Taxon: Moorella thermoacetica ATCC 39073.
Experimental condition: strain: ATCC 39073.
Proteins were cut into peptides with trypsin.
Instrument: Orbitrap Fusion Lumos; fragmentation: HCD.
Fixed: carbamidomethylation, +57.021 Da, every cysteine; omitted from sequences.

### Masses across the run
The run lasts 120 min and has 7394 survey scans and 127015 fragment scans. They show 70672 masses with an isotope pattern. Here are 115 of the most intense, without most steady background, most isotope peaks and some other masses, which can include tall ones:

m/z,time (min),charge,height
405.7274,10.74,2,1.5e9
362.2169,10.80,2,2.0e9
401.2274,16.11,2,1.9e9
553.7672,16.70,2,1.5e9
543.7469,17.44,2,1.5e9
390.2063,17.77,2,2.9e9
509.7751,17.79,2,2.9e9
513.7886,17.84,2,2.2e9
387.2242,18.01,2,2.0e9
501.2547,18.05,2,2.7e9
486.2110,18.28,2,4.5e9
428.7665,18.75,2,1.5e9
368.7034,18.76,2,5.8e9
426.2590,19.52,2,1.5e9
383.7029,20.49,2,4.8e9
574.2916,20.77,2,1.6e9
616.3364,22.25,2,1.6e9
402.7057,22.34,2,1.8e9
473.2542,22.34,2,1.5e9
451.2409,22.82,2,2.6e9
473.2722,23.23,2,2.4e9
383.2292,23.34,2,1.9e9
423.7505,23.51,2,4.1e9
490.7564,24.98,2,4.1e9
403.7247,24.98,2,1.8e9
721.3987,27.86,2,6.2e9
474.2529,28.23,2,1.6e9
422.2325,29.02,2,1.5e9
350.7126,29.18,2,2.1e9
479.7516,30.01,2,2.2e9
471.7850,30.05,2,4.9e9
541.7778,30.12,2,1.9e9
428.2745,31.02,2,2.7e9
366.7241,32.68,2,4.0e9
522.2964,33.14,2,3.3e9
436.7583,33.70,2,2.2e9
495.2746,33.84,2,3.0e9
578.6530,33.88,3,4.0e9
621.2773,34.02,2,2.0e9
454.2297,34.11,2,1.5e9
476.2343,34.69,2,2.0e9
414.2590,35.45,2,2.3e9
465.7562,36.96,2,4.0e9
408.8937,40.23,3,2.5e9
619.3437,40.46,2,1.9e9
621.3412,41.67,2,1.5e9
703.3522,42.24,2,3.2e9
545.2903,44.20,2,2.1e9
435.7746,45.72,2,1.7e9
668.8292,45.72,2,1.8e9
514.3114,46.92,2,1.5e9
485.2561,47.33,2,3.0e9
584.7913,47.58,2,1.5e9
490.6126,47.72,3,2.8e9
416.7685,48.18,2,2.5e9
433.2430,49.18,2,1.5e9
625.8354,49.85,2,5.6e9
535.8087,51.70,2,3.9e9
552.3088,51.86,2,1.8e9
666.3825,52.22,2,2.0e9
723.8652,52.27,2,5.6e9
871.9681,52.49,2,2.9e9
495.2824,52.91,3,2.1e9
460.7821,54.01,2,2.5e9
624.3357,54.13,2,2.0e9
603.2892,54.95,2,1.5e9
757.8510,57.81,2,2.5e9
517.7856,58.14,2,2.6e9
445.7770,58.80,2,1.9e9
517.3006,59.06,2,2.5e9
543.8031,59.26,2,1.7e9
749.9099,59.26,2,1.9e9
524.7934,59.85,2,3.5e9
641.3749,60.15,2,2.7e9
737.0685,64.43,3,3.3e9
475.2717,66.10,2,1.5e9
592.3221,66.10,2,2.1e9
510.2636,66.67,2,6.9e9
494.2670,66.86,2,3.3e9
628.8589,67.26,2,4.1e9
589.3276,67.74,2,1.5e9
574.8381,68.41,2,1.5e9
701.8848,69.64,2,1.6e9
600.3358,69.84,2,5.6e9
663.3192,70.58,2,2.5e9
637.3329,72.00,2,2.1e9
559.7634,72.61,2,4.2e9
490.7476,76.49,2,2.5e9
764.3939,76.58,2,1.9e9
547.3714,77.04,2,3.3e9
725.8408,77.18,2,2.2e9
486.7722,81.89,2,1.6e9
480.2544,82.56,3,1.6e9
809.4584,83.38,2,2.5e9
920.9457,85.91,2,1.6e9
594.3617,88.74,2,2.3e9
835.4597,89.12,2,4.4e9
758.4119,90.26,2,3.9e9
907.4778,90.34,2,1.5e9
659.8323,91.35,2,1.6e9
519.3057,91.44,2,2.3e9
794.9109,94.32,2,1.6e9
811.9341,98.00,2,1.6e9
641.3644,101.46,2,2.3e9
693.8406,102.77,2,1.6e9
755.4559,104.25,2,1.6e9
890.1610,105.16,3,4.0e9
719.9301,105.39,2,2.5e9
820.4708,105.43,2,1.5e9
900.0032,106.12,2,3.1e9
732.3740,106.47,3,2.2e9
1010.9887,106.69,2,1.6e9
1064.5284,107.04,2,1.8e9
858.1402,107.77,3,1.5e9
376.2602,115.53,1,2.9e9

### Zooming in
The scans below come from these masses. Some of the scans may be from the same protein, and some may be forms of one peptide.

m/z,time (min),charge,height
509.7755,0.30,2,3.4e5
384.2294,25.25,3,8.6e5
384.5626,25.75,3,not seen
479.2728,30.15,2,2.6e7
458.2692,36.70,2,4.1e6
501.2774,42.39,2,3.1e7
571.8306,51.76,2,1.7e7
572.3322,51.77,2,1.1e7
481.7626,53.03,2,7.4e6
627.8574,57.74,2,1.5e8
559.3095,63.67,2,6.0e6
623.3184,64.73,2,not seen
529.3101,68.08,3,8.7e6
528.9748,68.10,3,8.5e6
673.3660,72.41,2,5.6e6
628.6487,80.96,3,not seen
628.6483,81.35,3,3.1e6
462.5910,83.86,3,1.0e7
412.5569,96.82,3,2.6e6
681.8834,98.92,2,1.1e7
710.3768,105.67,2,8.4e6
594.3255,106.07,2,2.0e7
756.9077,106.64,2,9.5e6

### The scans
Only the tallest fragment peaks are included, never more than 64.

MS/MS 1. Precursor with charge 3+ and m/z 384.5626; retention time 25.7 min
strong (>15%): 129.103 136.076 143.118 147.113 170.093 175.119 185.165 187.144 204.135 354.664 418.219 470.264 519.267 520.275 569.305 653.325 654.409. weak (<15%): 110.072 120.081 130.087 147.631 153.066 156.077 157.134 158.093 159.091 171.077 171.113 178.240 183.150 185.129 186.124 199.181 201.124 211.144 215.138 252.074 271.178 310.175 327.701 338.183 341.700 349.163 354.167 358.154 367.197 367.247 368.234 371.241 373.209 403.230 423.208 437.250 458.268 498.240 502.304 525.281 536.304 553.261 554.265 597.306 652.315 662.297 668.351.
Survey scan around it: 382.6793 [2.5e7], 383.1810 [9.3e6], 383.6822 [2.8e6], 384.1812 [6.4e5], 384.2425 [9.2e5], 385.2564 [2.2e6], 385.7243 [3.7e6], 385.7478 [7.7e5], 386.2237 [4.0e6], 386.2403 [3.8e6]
Interpretation: RHELLVIDR at M+1
Confidence: favoured, 80%
Source protein: DUF3006 domain-containing protein (Moth_1255, Q2RJ20), if the peptide is right
Ion assignments: 175.12: y1; 520.28: b4-NH3 M+1; 519.27: b4-NH3; 158.09: y1-NH3; 423.21: b3; 502.30: y4; 403.23: y3; 536.30: b4; 110.07: imm(H)

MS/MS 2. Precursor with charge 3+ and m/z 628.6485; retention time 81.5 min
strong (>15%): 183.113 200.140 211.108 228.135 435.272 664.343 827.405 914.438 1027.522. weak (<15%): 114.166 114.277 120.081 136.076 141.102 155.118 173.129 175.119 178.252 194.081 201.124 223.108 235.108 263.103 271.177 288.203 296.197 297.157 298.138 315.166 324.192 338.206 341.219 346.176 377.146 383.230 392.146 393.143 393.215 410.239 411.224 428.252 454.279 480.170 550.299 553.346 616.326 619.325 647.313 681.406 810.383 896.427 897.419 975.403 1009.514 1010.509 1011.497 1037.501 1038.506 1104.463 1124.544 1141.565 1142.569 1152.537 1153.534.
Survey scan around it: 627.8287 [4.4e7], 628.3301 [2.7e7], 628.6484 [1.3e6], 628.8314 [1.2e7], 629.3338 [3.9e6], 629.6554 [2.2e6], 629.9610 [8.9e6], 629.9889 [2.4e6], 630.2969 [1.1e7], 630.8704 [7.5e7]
Interpretation: TRPVVQVEDEDFFFR
Confidence: probable, 90%
Source protein: Ribosomal RNA small subunit methyltransferase A (rsmA, Q2RME8)
Ion assignments: 175.12: y1; 681.41: b6; 553.35: b5; 120.08: imm(F); 616.33: y4; 1104.46: y8; 454.28: b4
Probably co-isolated: LNISYNDFIR, charge 2, m/z 627.83; its peaks: 228.14: b2; 288.20: y2; 341.22: b3; 428.25: b4; 435.27: y3; 550.30: y4; 664.34: y5; 827.41: y6; 914.44: y7; 1027.52: y8; 1141.57: y9

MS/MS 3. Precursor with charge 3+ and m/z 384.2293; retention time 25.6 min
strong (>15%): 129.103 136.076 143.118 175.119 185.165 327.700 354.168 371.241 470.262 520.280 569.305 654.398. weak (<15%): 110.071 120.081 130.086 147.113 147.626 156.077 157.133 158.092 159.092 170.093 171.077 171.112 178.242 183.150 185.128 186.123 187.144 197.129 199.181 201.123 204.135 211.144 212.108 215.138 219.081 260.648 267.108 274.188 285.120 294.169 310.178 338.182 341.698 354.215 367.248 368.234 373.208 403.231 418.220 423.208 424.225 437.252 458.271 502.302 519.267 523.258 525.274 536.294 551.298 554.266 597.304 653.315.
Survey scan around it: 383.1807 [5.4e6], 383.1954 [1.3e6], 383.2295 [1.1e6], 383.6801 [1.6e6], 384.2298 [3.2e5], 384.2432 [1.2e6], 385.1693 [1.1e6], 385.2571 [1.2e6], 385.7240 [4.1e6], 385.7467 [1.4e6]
Interpretation: RHELLVIDR
Confidence: secure, 99%
Source protein: DUF3006 domain-containing protein (Moth_1255, Q2RJ20)
Ion assignments: 175.12: y1; 519.27: b4-NH3; 423.21: b3; 158.09: y1-NH3; 502.30: y4; 403.23: y3; 110.07: imm(H); 536.29: b4; 294.17: b2; 212.11: b3++

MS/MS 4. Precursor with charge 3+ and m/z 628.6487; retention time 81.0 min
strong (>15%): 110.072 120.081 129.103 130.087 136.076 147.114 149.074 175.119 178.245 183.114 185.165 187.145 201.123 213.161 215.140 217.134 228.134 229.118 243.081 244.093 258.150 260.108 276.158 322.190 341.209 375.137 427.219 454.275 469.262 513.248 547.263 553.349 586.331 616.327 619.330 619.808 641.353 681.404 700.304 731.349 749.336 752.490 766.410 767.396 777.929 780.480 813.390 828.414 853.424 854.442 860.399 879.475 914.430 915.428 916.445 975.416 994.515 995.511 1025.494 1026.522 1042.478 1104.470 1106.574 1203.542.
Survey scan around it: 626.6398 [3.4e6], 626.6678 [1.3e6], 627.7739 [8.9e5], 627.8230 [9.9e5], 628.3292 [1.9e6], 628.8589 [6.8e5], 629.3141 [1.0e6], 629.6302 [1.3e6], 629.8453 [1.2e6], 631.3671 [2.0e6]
The same precursor as scan 2. The peaks in common include that scan's b4, b5, b6, y1, y4 and y8.
Interpretation: TRPVVQVEDEDFFFR
Confidence: secure, 99%
Source protein: Ribosomal RNA small subunit methyltransferase A (rsmA, Q2RME8)
Ion assignments: 681.40: b6; 975.42: y7; 553.35: b5; 1104.47: y8; 175.12: y1; 454.28: b4; 616.33: y4; 120.08: imm(F); 731.35: y5; 860.40: y6; 341.21: b6++; 1203.54: y9; 469.26: y3; 780.48: b7; 322.19: y2

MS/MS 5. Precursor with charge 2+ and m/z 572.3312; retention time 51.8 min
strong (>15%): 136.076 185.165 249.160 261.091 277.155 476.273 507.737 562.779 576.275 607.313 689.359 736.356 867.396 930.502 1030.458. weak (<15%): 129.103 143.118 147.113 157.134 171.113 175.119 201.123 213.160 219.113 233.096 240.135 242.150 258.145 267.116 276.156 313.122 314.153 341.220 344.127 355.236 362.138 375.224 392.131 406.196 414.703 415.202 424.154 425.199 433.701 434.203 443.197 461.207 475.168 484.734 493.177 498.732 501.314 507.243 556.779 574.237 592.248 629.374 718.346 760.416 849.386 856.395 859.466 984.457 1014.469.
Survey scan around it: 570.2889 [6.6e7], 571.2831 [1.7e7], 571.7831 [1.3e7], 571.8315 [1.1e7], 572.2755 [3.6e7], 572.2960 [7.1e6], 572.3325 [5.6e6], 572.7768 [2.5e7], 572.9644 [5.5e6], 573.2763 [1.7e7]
Interpretation: LVAGILGTGEGR at M+1
Confidence: probable, 85%
Source protein: Ribosomal RNA small subunit methyltransferase A (rsmA, Q2RME8)
Ion assignments: 930.50: y10; 689.36: y7; 576.28: y6; 185.17: a2; 859.47: y9; 213.16: b2; 175.12: y1; 341.22: b4

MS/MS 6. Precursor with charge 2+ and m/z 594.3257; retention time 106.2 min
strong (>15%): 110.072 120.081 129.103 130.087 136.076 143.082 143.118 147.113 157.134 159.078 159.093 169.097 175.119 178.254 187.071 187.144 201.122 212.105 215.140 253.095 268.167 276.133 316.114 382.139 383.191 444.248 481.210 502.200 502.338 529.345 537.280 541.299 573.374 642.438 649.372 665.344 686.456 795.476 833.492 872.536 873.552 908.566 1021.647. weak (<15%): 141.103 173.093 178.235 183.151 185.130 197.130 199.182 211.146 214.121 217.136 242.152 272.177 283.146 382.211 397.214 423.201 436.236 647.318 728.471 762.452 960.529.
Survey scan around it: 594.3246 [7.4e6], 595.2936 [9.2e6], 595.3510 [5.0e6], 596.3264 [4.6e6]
Interpretation: DAEWIATLLR
Confidence: secure, 99%
Source protein: Transposase (Maut_01909, A0AAC9MV95, Neomoorella thermoacetica)
Ion assignments: 573.37: y5; 686.46: y6; 872.54: y7; 159.09: imm(W); 175.12: y1; 187.07: b2; 159.08: a2; 316.11: b3; 502.34: y4; 502.20: b4

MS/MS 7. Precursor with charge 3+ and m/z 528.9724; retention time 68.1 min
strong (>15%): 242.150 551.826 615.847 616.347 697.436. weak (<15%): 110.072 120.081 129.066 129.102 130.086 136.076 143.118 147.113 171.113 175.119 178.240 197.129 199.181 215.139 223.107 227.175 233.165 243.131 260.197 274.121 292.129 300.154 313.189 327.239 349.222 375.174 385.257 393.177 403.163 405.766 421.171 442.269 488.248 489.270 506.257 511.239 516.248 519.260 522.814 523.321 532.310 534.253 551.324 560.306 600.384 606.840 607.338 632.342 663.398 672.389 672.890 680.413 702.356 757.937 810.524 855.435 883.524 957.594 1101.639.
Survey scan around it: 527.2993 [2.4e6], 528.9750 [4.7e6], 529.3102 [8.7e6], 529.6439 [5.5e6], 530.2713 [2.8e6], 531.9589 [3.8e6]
Interpretation: AGLLEGSFIPSKPIR
Confidence: probable, 90%
Source protein: Transposase (Maut_01909, A0AAC9MV95, Neomoorella thermoacetica)
Ion assignments: 697.44: y6; 242.15: b3; 616.35: y11++ M+1; 615.85: y11++; 551.83: y10++ M+1; 551.32: y10++; 672.89: y12++ M+1; 349.22: y6++; 274.12: internal GSF-H2O; 672.39: y12++; 120.08: imm(F); 810.52: y7; 199.18: internal LL-CO; 385.26: y3; 175.12: y1; 607.34: y11-NH3++; 606.84: y11-H2O++; 143.12: internal GL-CO; 421.17: internal EGSF; 1101.64: y10; 292.13: internal GSF; 600.38: y5; 957.59: y8; 227.18: internal LL; 680.41: y6-NH3; 171.11: internal GL; 313.19: internal PSK; 300.15: internal LEG; 523.32: internal PSKPI; 129.07: b2; 405.77: y7++; 522.81: y9++

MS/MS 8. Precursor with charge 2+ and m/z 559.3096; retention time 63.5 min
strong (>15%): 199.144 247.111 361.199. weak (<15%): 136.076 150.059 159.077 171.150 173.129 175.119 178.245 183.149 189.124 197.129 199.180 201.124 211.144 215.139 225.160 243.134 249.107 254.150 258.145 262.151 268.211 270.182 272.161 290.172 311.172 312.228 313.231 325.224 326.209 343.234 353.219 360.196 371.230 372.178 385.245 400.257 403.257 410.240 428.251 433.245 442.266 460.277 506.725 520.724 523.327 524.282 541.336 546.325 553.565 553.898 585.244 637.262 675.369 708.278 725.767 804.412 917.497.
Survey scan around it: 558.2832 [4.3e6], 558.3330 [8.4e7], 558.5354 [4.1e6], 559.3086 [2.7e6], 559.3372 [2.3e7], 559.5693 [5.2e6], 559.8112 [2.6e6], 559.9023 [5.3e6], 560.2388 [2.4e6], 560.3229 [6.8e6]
Interpretation: SIIEEIASQK
Confidence: probable, 90%
Source protein: Transposase (Maut_01909, A0AAC9MV95, Neomoorella thermoacetica)
Ion assignments: 173.13: a2; 917.50: y8; 804.41: y7; 201.12: b2; 675.37: y6; 433.25: y4; 258.15: y2-NH3; 546.33: y5

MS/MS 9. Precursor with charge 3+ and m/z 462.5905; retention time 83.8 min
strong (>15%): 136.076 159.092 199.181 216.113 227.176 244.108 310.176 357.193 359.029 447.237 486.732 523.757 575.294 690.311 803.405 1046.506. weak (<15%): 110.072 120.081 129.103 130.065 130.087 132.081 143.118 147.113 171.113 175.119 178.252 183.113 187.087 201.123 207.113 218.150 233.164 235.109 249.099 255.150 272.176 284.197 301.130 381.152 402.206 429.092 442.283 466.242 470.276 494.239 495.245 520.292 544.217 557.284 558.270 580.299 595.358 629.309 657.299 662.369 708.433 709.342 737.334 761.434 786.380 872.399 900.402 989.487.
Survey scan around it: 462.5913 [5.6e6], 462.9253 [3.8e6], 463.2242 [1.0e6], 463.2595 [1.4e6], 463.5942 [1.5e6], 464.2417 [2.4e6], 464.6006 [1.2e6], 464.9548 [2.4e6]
Interpretation: LLLGWLDQHYK
Confidence: secure, 99%
Source protein: Transposase (Maut_01909, A0AAC9MV95, Neomoorella thermoacetica)
Ion assignments: 199.18: a2; 803.41: y6; 159.09: imm(W); 1046.51: y8; 227.18: b2; 244.11: internal GW; 523.76: y8++; 136.08: imm(Y); 216.11: internal GW-CO; 575.29: y4; 447.24: y3; 486.73: y7-NH3++; 357.19: internal LGW; 310.18: y2; 495.25: y7++; 989.49: y7; 147.11: y1; 580.30: y9++; 558.27: y4-NH3; 129.10: y1-H2O; 381.15: internal DQH; 110.07: imm(H); 494.24: internal LDQH; 557.28: y4-H2O; 130.09: y1-NH3; 301.13: internal HY; 544.22: internal DQHY; 171.11: internal LG; 402.21: y6++; 143.12: internal LG-CO; 470.28: internal LLGW; 284.20: internal LLG; 786.38: y6-NH3

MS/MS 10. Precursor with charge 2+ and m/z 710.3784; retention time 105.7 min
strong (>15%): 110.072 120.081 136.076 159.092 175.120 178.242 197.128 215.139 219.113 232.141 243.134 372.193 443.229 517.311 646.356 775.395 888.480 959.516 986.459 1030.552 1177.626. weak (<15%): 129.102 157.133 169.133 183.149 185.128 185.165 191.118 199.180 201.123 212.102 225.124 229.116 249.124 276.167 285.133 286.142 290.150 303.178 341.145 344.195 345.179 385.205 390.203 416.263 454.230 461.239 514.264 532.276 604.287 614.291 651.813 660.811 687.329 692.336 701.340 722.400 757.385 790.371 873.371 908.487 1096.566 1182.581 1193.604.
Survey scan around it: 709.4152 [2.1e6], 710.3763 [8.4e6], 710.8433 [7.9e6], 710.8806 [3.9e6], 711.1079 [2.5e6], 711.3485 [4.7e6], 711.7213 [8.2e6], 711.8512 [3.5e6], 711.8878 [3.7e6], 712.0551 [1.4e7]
Interpretation: ELFAALEETLAGR
Confidence: secure, 99%
Source protein: Ribosomal RNA small subunit methyltransferase A (rsmA, Q2RME8)
Ion assignments: 959.52: y9; 888.48: y8; 775.40: y7; 1030.55: y10; 120.08: imm(F); 215.14: a2; 243.13: b2; 1177.63: y11; 646.36: y6; 372.19: b3-H2O; 443.23: b4-H2O; 517.31: y5; 175.12: y1; 219.11: internal FA; 232.14: y2; 390.20: b3; 290.15: internal FAA; 303.18: y3; 225.12: b2-H2O; 185.13: internal AL; 191.12: internal FA-CO; 757.39: y7-H2O; 514.26: b5-H2O; 157.13: internal AL-CO; 461.24: b4; 416.26: y4; 532.28: b5

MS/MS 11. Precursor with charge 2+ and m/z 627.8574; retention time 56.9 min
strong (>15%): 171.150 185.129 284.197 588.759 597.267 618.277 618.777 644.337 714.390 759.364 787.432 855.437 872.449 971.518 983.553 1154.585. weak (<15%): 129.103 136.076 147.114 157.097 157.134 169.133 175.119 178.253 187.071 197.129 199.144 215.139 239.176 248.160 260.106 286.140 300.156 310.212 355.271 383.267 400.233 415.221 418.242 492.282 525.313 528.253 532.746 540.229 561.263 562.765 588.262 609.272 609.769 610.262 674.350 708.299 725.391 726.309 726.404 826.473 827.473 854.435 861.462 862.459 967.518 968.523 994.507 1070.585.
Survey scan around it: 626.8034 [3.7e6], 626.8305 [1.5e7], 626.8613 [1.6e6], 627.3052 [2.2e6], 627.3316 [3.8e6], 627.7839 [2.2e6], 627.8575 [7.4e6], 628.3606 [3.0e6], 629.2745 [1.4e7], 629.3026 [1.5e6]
Interpretation: LAVVLDPEATAR
Confidence: secure, 99%
Source protein: DUF3006 domain-containing protein (Moth_1255, Q2RJ20)
Ion assignments: 644.34: y6; 872.45: y8; 284.20: b3; 759.36: y7; 185.13: b2; 971.52: y9; 175.12: y1; 854.44: y8-H2O; 1070.59: y10; 157.13: a2; 383.27: b4; 355.27: a4; 418.24: y4; 400.23: y4-H2O
Probably co-isolated: ATVPVILEGEAR, charge 2, m/z 627.86; its peaks: 561.26: y5; 674.35: y6; 787.43: y7; 983.55: y9

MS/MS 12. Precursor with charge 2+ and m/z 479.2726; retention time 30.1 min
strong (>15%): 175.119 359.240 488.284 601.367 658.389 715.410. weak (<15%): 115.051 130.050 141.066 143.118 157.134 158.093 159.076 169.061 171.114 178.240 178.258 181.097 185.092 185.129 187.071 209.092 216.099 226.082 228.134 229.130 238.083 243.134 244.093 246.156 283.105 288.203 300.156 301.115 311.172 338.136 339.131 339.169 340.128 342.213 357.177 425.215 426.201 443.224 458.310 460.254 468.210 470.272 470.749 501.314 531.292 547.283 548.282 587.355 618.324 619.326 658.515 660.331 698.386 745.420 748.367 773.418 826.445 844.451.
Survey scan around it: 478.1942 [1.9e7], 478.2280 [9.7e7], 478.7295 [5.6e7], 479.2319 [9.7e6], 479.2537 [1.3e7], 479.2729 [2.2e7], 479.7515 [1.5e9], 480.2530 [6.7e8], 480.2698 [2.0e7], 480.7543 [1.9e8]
Interpretation: LAGEEVLAR
Confidence: secure, 98%
Source protein: Calcium-transporting ATPase (yloB_1, A0AAC9MTW1, Neomoorella thermoacetica)
Ion assignments: 359.24: y3; 175.12: y1; 246.16: y2; 844.45: y8; 826.45: y8-H2O; 470.27: prec-H2O++; 773.42: y7; 157.13: a2; 229.13: y2-NH3; 185.13: b2; 342.21: y3-NH3; 158.09: y1-NH3; 458.31: y4; 587.36: y5; 698.39: y6-H2O
Probably co-isolated: GGEGGLELAR, charge 2, m/z 479.75; its peaks: 115.05: b2; 244.09: b3; 301.12: b4; 488.28: y4; 601.37: y5; 658.39: y6; 715.41: y7

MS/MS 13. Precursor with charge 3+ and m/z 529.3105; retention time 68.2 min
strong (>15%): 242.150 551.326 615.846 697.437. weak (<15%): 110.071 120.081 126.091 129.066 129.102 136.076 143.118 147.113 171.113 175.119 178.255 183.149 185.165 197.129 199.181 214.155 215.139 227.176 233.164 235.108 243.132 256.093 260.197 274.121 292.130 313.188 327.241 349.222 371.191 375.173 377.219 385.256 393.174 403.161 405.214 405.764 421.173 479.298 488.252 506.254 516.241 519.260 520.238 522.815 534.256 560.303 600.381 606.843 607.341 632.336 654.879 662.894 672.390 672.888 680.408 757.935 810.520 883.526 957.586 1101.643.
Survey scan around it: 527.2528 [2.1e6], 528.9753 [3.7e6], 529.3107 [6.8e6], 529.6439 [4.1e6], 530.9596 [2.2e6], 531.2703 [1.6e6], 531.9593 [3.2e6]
Interpretation: AGLLEGSFIPSKPIR at M+1
Confidence: secure, 99%
Source protein: Transposase (Maut_01909, A0AAC9MV95, Neomoorella thermoacetica)
Ion assignments: 697.44: y6; 615.85: y11++; 242.15: b3; 551.33: y10++; 672.89: y12++ M+1; 349.22: y6++; 274.12: internal GSF-H2O; 672.39: y12++; 810.52: y7; 120.08: imm(F); 1101.64: y10; 385.26: y3; 199.18: internal LL-CO; 175.12: y1; 215.14: internal LE-CO; 243.13: internal LE; 607.34: y11-H2O++ M+1; 600.38: y5; 143.12: internal GL-CO; 606.84: y11-H2O++; 292.13: internal GSF; 421.17: internal EGSF; 957.59: y8; 313.19: internal PSK; 171.11: internal GL; 405.76: y7++; 522.82: y9++; 129.07: b2; 405.21: internal GSFI; 680.41: y6-NH3; 235.11: internal SF; 227.18: internal LL; 479.30: y8++; 214.16: a3

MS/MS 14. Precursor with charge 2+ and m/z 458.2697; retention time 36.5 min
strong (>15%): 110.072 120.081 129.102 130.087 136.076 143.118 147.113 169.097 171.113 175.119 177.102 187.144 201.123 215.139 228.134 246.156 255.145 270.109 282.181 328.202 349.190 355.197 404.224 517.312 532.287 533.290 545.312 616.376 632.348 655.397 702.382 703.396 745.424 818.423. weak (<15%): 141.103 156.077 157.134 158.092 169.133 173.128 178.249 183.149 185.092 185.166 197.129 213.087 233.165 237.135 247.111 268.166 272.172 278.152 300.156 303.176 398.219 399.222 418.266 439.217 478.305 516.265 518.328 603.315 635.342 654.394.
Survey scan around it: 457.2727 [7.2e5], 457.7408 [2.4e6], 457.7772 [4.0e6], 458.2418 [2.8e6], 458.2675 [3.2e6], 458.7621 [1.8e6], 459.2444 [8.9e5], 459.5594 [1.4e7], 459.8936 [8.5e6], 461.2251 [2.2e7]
Interpretation: GIEVITGAR
Confidence: probable, 90%
Other candidates: AVLSPVAMK (outside chance, 5%)
More than one peptide fits the precursor and some of the fragments.
Source protein: Dinitrogenase iron-molybdenum cofactor biosynthesis (Moth_1411, Q2RIL5)
Ion assignments, assuming the first: 143.12: a2; 246.16: y2; 745.42: y7; 175.12: y1; 171.11: b2; 517.31: y5; 404.22: y4; 616.38: y6; 300.16: b3; 399.22: b4; 158.09: y1-NH3; 303.18: y3

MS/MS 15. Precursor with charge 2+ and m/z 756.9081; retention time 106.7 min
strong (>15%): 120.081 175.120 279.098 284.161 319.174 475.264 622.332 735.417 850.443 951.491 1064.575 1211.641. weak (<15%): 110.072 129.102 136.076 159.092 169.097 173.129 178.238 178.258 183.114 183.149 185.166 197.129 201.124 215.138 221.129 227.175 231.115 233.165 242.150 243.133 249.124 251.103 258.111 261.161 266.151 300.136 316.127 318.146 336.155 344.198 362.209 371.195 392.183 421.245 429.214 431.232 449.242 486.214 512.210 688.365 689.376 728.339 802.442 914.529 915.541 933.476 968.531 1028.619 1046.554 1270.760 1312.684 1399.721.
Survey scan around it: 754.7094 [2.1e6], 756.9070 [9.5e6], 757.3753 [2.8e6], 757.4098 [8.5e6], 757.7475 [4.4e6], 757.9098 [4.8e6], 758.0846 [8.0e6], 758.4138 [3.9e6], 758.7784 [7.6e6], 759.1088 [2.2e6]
Interpretation: LSTFLTDIFGVSGR
Confidence: secure, 99%
Source protein: Transposase (Maut_01909, A0AAC9MV95, Neomoorella thermoacetica)
Ion assignments: 951.49: y9; 1064.58: y10; 850.44: y8; 735.42: y7; 622.33: y6; 1211.64: y11; 284.16: b3-H2O; 475.26: y5; 120.08: imm(F); 175.12: y1; 319.17: y3; 221.13: internal TF-CO; 201.12: b2; 318.15: internal STF-H2O; 1312.68: y12; 249.12: internal TF; 215.14: internal LT; 449.24: b4; 197.13: internal LT-H2O; 173.13: a2; 1046.55: y10-H2O; 261.16: internal FL; 431.23: b4-H2O; 421.25: a4; 344.20: internal TFL-H2O; 1399.72: y13; 933.48: y9-H2O; 336.16: internal STF; 183.11: b2-H2O; 231.12: internal TF-H2O; 233.17: internal FL-CO; 362.21: internal TFL

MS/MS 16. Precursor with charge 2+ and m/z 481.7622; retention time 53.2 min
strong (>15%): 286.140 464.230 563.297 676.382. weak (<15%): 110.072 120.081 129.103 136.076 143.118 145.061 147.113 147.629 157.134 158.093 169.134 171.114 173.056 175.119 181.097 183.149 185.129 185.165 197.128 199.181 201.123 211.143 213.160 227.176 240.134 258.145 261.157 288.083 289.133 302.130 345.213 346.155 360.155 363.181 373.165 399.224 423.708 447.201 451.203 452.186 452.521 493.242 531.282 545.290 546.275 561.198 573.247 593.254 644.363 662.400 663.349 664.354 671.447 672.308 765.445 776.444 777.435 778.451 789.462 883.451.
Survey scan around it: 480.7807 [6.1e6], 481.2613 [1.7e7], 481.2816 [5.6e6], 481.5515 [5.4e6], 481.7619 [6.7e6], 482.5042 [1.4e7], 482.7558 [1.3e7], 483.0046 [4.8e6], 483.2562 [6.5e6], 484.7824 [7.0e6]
Interpretation: no peptide assigned

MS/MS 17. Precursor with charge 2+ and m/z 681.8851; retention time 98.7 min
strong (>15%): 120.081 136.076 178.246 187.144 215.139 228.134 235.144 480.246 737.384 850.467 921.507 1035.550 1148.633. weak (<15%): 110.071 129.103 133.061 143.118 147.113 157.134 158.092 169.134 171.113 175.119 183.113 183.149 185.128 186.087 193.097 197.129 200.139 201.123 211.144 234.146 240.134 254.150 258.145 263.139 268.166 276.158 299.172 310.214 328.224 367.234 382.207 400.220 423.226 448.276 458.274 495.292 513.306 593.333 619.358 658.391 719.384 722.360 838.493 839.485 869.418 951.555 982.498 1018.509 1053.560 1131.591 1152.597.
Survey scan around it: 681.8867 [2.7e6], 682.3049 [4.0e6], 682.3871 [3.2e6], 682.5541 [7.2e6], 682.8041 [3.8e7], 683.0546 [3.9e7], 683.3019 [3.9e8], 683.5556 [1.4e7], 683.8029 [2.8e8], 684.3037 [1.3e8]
Interpretation: TILNALGSLGFEK
Confidence: secure, 99%
Source protein: Ribosomal RNA small subunit methyltransferase A (rsmA, Q2RME8)
Ion assignments: 187.14: a2; 737.38: y7; 1148.63: y11; 1035.55: y10; 215.14: b2; 850.47: y8; 921.51: y9; 120.08: imm(F); 480.25: y4; 228.13: internal LN; 299.17: internal LNA; 129.10: y1-H2O; 147.11: y1; 593.33: y5; 186.09: internal NA; 157.13: internal AL-CO; 513.31: b5; 197.13: b2-H2O; 143.12: internal LG-CO; 328.22: b3; 423.23: y3; 310.21: b3-H2O; 258.15: y2-H2O; 158.09: internal NA-CO; 276.16: y2; 171.11: internal LG; 201.12: internal SL; 200.14: internal LN-CO; 495.29: b5-H2O; 183.11: internal SL-H2O; 185.13: internal AL

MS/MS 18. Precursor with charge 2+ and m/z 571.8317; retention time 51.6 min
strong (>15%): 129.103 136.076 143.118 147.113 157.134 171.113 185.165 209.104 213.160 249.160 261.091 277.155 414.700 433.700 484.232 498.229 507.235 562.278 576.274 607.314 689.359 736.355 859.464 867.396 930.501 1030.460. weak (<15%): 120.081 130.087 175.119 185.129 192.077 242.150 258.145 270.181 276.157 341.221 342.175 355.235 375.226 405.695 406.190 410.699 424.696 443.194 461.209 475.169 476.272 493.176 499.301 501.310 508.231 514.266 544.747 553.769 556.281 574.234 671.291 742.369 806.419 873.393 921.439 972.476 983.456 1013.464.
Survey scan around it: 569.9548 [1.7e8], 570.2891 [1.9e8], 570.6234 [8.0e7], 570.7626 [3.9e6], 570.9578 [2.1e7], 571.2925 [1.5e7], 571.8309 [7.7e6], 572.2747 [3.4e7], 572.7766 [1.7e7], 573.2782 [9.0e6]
Interpretation: LVAGILGTGEGR
Confidence: secure, 99%
Source protein: Ribosomal RNA small subunit methyltransferase A (rsmA, Q2RME8)
Ion assignments: 930.50: y10; 689.36: y7; 185.17: a2; 576.27: y6; 213.16: b2; 859.46: y9; 175.12: y1; 341.22: b4
Probably co-isolated: LYMEMTVEK, charge 2, m/z 572.27; its peaks: 147.11: y1; 276.16: y2; 277.16: b2; 375.23: y3; 476.27: y4; 607.31: y5; 736.36: y6; 867.40: y7; 1030.46: y8

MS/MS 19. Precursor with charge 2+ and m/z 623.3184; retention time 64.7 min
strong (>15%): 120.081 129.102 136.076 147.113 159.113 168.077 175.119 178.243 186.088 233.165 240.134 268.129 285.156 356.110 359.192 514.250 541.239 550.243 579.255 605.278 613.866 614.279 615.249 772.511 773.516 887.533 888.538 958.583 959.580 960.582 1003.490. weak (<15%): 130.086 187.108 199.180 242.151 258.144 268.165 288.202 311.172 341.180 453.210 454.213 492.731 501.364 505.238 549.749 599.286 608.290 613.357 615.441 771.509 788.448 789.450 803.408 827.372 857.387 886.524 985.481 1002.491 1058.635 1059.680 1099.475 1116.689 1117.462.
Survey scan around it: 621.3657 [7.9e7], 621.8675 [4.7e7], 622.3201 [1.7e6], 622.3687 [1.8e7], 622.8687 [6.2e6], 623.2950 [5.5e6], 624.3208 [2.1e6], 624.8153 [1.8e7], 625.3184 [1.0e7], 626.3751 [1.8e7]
Interpretation: not identified

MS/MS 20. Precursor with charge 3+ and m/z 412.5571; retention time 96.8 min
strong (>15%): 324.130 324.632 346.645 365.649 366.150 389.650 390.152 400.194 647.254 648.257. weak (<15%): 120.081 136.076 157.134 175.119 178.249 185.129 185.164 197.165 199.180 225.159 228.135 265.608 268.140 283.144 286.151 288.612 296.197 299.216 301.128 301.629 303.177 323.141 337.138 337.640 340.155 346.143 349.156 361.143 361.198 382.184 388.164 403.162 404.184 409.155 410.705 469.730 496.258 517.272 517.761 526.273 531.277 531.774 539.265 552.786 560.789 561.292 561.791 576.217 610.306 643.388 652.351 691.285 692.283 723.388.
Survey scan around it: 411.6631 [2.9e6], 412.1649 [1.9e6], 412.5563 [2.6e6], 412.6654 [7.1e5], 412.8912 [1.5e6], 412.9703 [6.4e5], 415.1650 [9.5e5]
Interpretation: unidentified

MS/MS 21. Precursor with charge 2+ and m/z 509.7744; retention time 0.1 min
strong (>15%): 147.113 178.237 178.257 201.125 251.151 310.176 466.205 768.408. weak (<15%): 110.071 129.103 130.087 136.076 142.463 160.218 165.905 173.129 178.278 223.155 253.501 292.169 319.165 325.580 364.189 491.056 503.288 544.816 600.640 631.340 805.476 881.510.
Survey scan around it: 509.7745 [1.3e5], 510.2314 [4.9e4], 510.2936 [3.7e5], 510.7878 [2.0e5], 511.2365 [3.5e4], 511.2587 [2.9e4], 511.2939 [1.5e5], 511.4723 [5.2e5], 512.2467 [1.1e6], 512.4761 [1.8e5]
Interpretation: HLHQVEQK
Confidence: probable, 85%
Source protein: Transposase (Maut_01909, A0AAC9MV95, Neomoorella thermoacetica)
Ion assignments: 251.15: b2; 147.11: y1; 768.41: y6; 129.10: y1-H2O; 223.16: a2; 110.07: imm(H); 130.09: y1-NH3; 631.34: y5; 503.29: y4

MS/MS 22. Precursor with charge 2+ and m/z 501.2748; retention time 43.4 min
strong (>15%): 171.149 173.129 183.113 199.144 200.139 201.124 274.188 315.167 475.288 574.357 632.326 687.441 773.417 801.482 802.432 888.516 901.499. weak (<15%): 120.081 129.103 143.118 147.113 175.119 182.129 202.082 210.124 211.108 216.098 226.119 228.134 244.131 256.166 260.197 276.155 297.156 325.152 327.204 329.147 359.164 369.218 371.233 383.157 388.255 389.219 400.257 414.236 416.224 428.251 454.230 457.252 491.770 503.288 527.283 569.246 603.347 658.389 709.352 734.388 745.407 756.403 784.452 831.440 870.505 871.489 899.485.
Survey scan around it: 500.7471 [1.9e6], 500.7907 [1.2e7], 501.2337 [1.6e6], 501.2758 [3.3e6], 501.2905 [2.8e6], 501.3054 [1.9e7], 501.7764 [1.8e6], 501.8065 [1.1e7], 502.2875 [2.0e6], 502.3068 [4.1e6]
Interpretation: none found
Seems to contain ions of: VVGIENLEK, charge 2, m/z 500.79; its peaks: 147.11: y1; 199.14: b2; 256.17: b3; 276.16: y2; 632.33: y5; 745.41: y6; 802.43: y7; 901.50: y8

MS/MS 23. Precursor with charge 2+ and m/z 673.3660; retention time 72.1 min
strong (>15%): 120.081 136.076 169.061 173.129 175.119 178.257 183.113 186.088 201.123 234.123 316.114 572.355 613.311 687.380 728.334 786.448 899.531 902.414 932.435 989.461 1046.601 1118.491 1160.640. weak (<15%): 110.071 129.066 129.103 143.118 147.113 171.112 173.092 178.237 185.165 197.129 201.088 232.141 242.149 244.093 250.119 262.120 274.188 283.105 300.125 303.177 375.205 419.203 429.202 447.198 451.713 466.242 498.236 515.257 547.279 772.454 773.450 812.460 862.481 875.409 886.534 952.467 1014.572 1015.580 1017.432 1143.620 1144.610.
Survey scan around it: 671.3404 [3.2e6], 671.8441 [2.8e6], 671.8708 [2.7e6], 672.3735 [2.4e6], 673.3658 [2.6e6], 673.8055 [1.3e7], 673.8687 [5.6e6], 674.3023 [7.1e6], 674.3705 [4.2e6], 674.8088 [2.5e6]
Interpretation: GQNFLVDANIVR
Confidence: secure, 99%
Source protein: Ribosomal RNA small subunit methyltransferase A (rsmA, Q2RME8)
Ion assignments: 786.45: y7; 899.53: y8; 687.38: y6; 572.36: y5; 1160.64: y10; 186.09: b2; 1046.60: y9; 175.12: y1; 169.06: b2-NH3; 234.12: internal NF-CO; 120.08: imm(F); 447.20: b4; 375.21: internal NFL; 283.11: b3-NH3; 262.12: internal NF; 1143.62: y10-NH3; 419.20: a4; 274.19: y2
Probably co-isolated: EVEGGFDFYAGR, charge 2, m/z 673.81; its peaks: 232.14: y2; 303.18: y3; 466.24: y4; 613.31: y5; 728.33: y6; 875.41: y7; 1118.49: y10

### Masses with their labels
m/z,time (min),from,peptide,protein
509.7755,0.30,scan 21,HLHQVEQK,Transposase (A0AAC9MV95)
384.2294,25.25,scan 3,RHELLVIDR,DUF3006 domain-containing protein (Q2RJ20)
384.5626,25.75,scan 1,RHELLVIDR at M+1 (uncertain),"DUF3006 domain-containing protein (Q2RJ20), if the peptide is right"
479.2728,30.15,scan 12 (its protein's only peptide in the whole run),LAGEEVLAR,Calcium-transporting ATPase (A0AAC9MTW1) (rests on one peptide)
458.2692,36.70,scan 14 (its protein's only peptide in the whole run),GIEVITGAR,Dinitrogenase iron-molybdenum cofactor biosynthesis (Q2RIL5) (rests on one peptide)
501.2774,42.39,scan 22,unknown,-
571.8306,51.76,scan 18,LVAGILGTGEGR,rsmA
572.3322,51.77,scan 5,LVAGILGTGEGR at M+1,rsmA
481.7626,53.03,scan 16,unknown,-
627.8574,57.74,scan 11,LAVVLDPEATAR,DUF3006 domain-containing protein (Q2RJ20)
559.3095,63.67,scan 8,SIIEEIASQK,Transposase (A0AAC9MV95)
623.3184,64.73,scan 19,unknown,-
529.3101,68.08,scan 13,AGLLEGSFIPSKPIR at M+1,Transposase (A0AAC9MV95)
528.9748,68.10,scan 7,AGLLEGSFIPSKPIR,Transposase (A0AAC9MV95)
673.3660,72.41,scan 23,GQNFLVDANIVR,rsmA
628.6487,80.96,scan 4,TRPVVQVEDEDFFFR,rsmA
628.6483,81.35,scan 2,TRPVVQVEDEDFFFR,rsmA
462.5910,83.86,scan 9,LLLGWLDQHYK,Transposase (A0AAC9MV95)
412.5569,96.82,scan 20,unknown,-
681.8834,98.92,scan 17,TILNALGSLGFEK,rsmA
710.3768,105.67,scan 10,ELFAALEETLAGR,rsmA
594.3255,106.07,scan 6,DAEWIATLLR,Transposase (A0AAC9MV95)
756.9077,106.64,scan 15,LSTFLTDIFGVSGR,Transposase (A0AAC9MV95)

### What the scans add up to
- Scans 2, 4, 5, 10, 17, 18 and 23: 5 peptides of Ribosomal RNA small subunit methyltransferase A (rsmA, Q2RME8). These scans cover residues 26-37, 80-92, 110-121, 215-229 and 241-253 of its 288 residues.
- Scans 3 and 11: 2 peptides of DUF3006 domain-containing protein (Moth_1255, Q2RJ20). These scans cover residues 3-11 and 45-56 of its 72 residues. Scan 1 may belong here too.
- Scans 6, 7, 8, 9, 13, 15 and 21: 6 peptides of Transposase (Maut_01909, A0AAC9MV95, Neomoorella thermoacetica). These scans cover residues 106-130, 141-150, 164-177 and 227-245 of its 315 residues.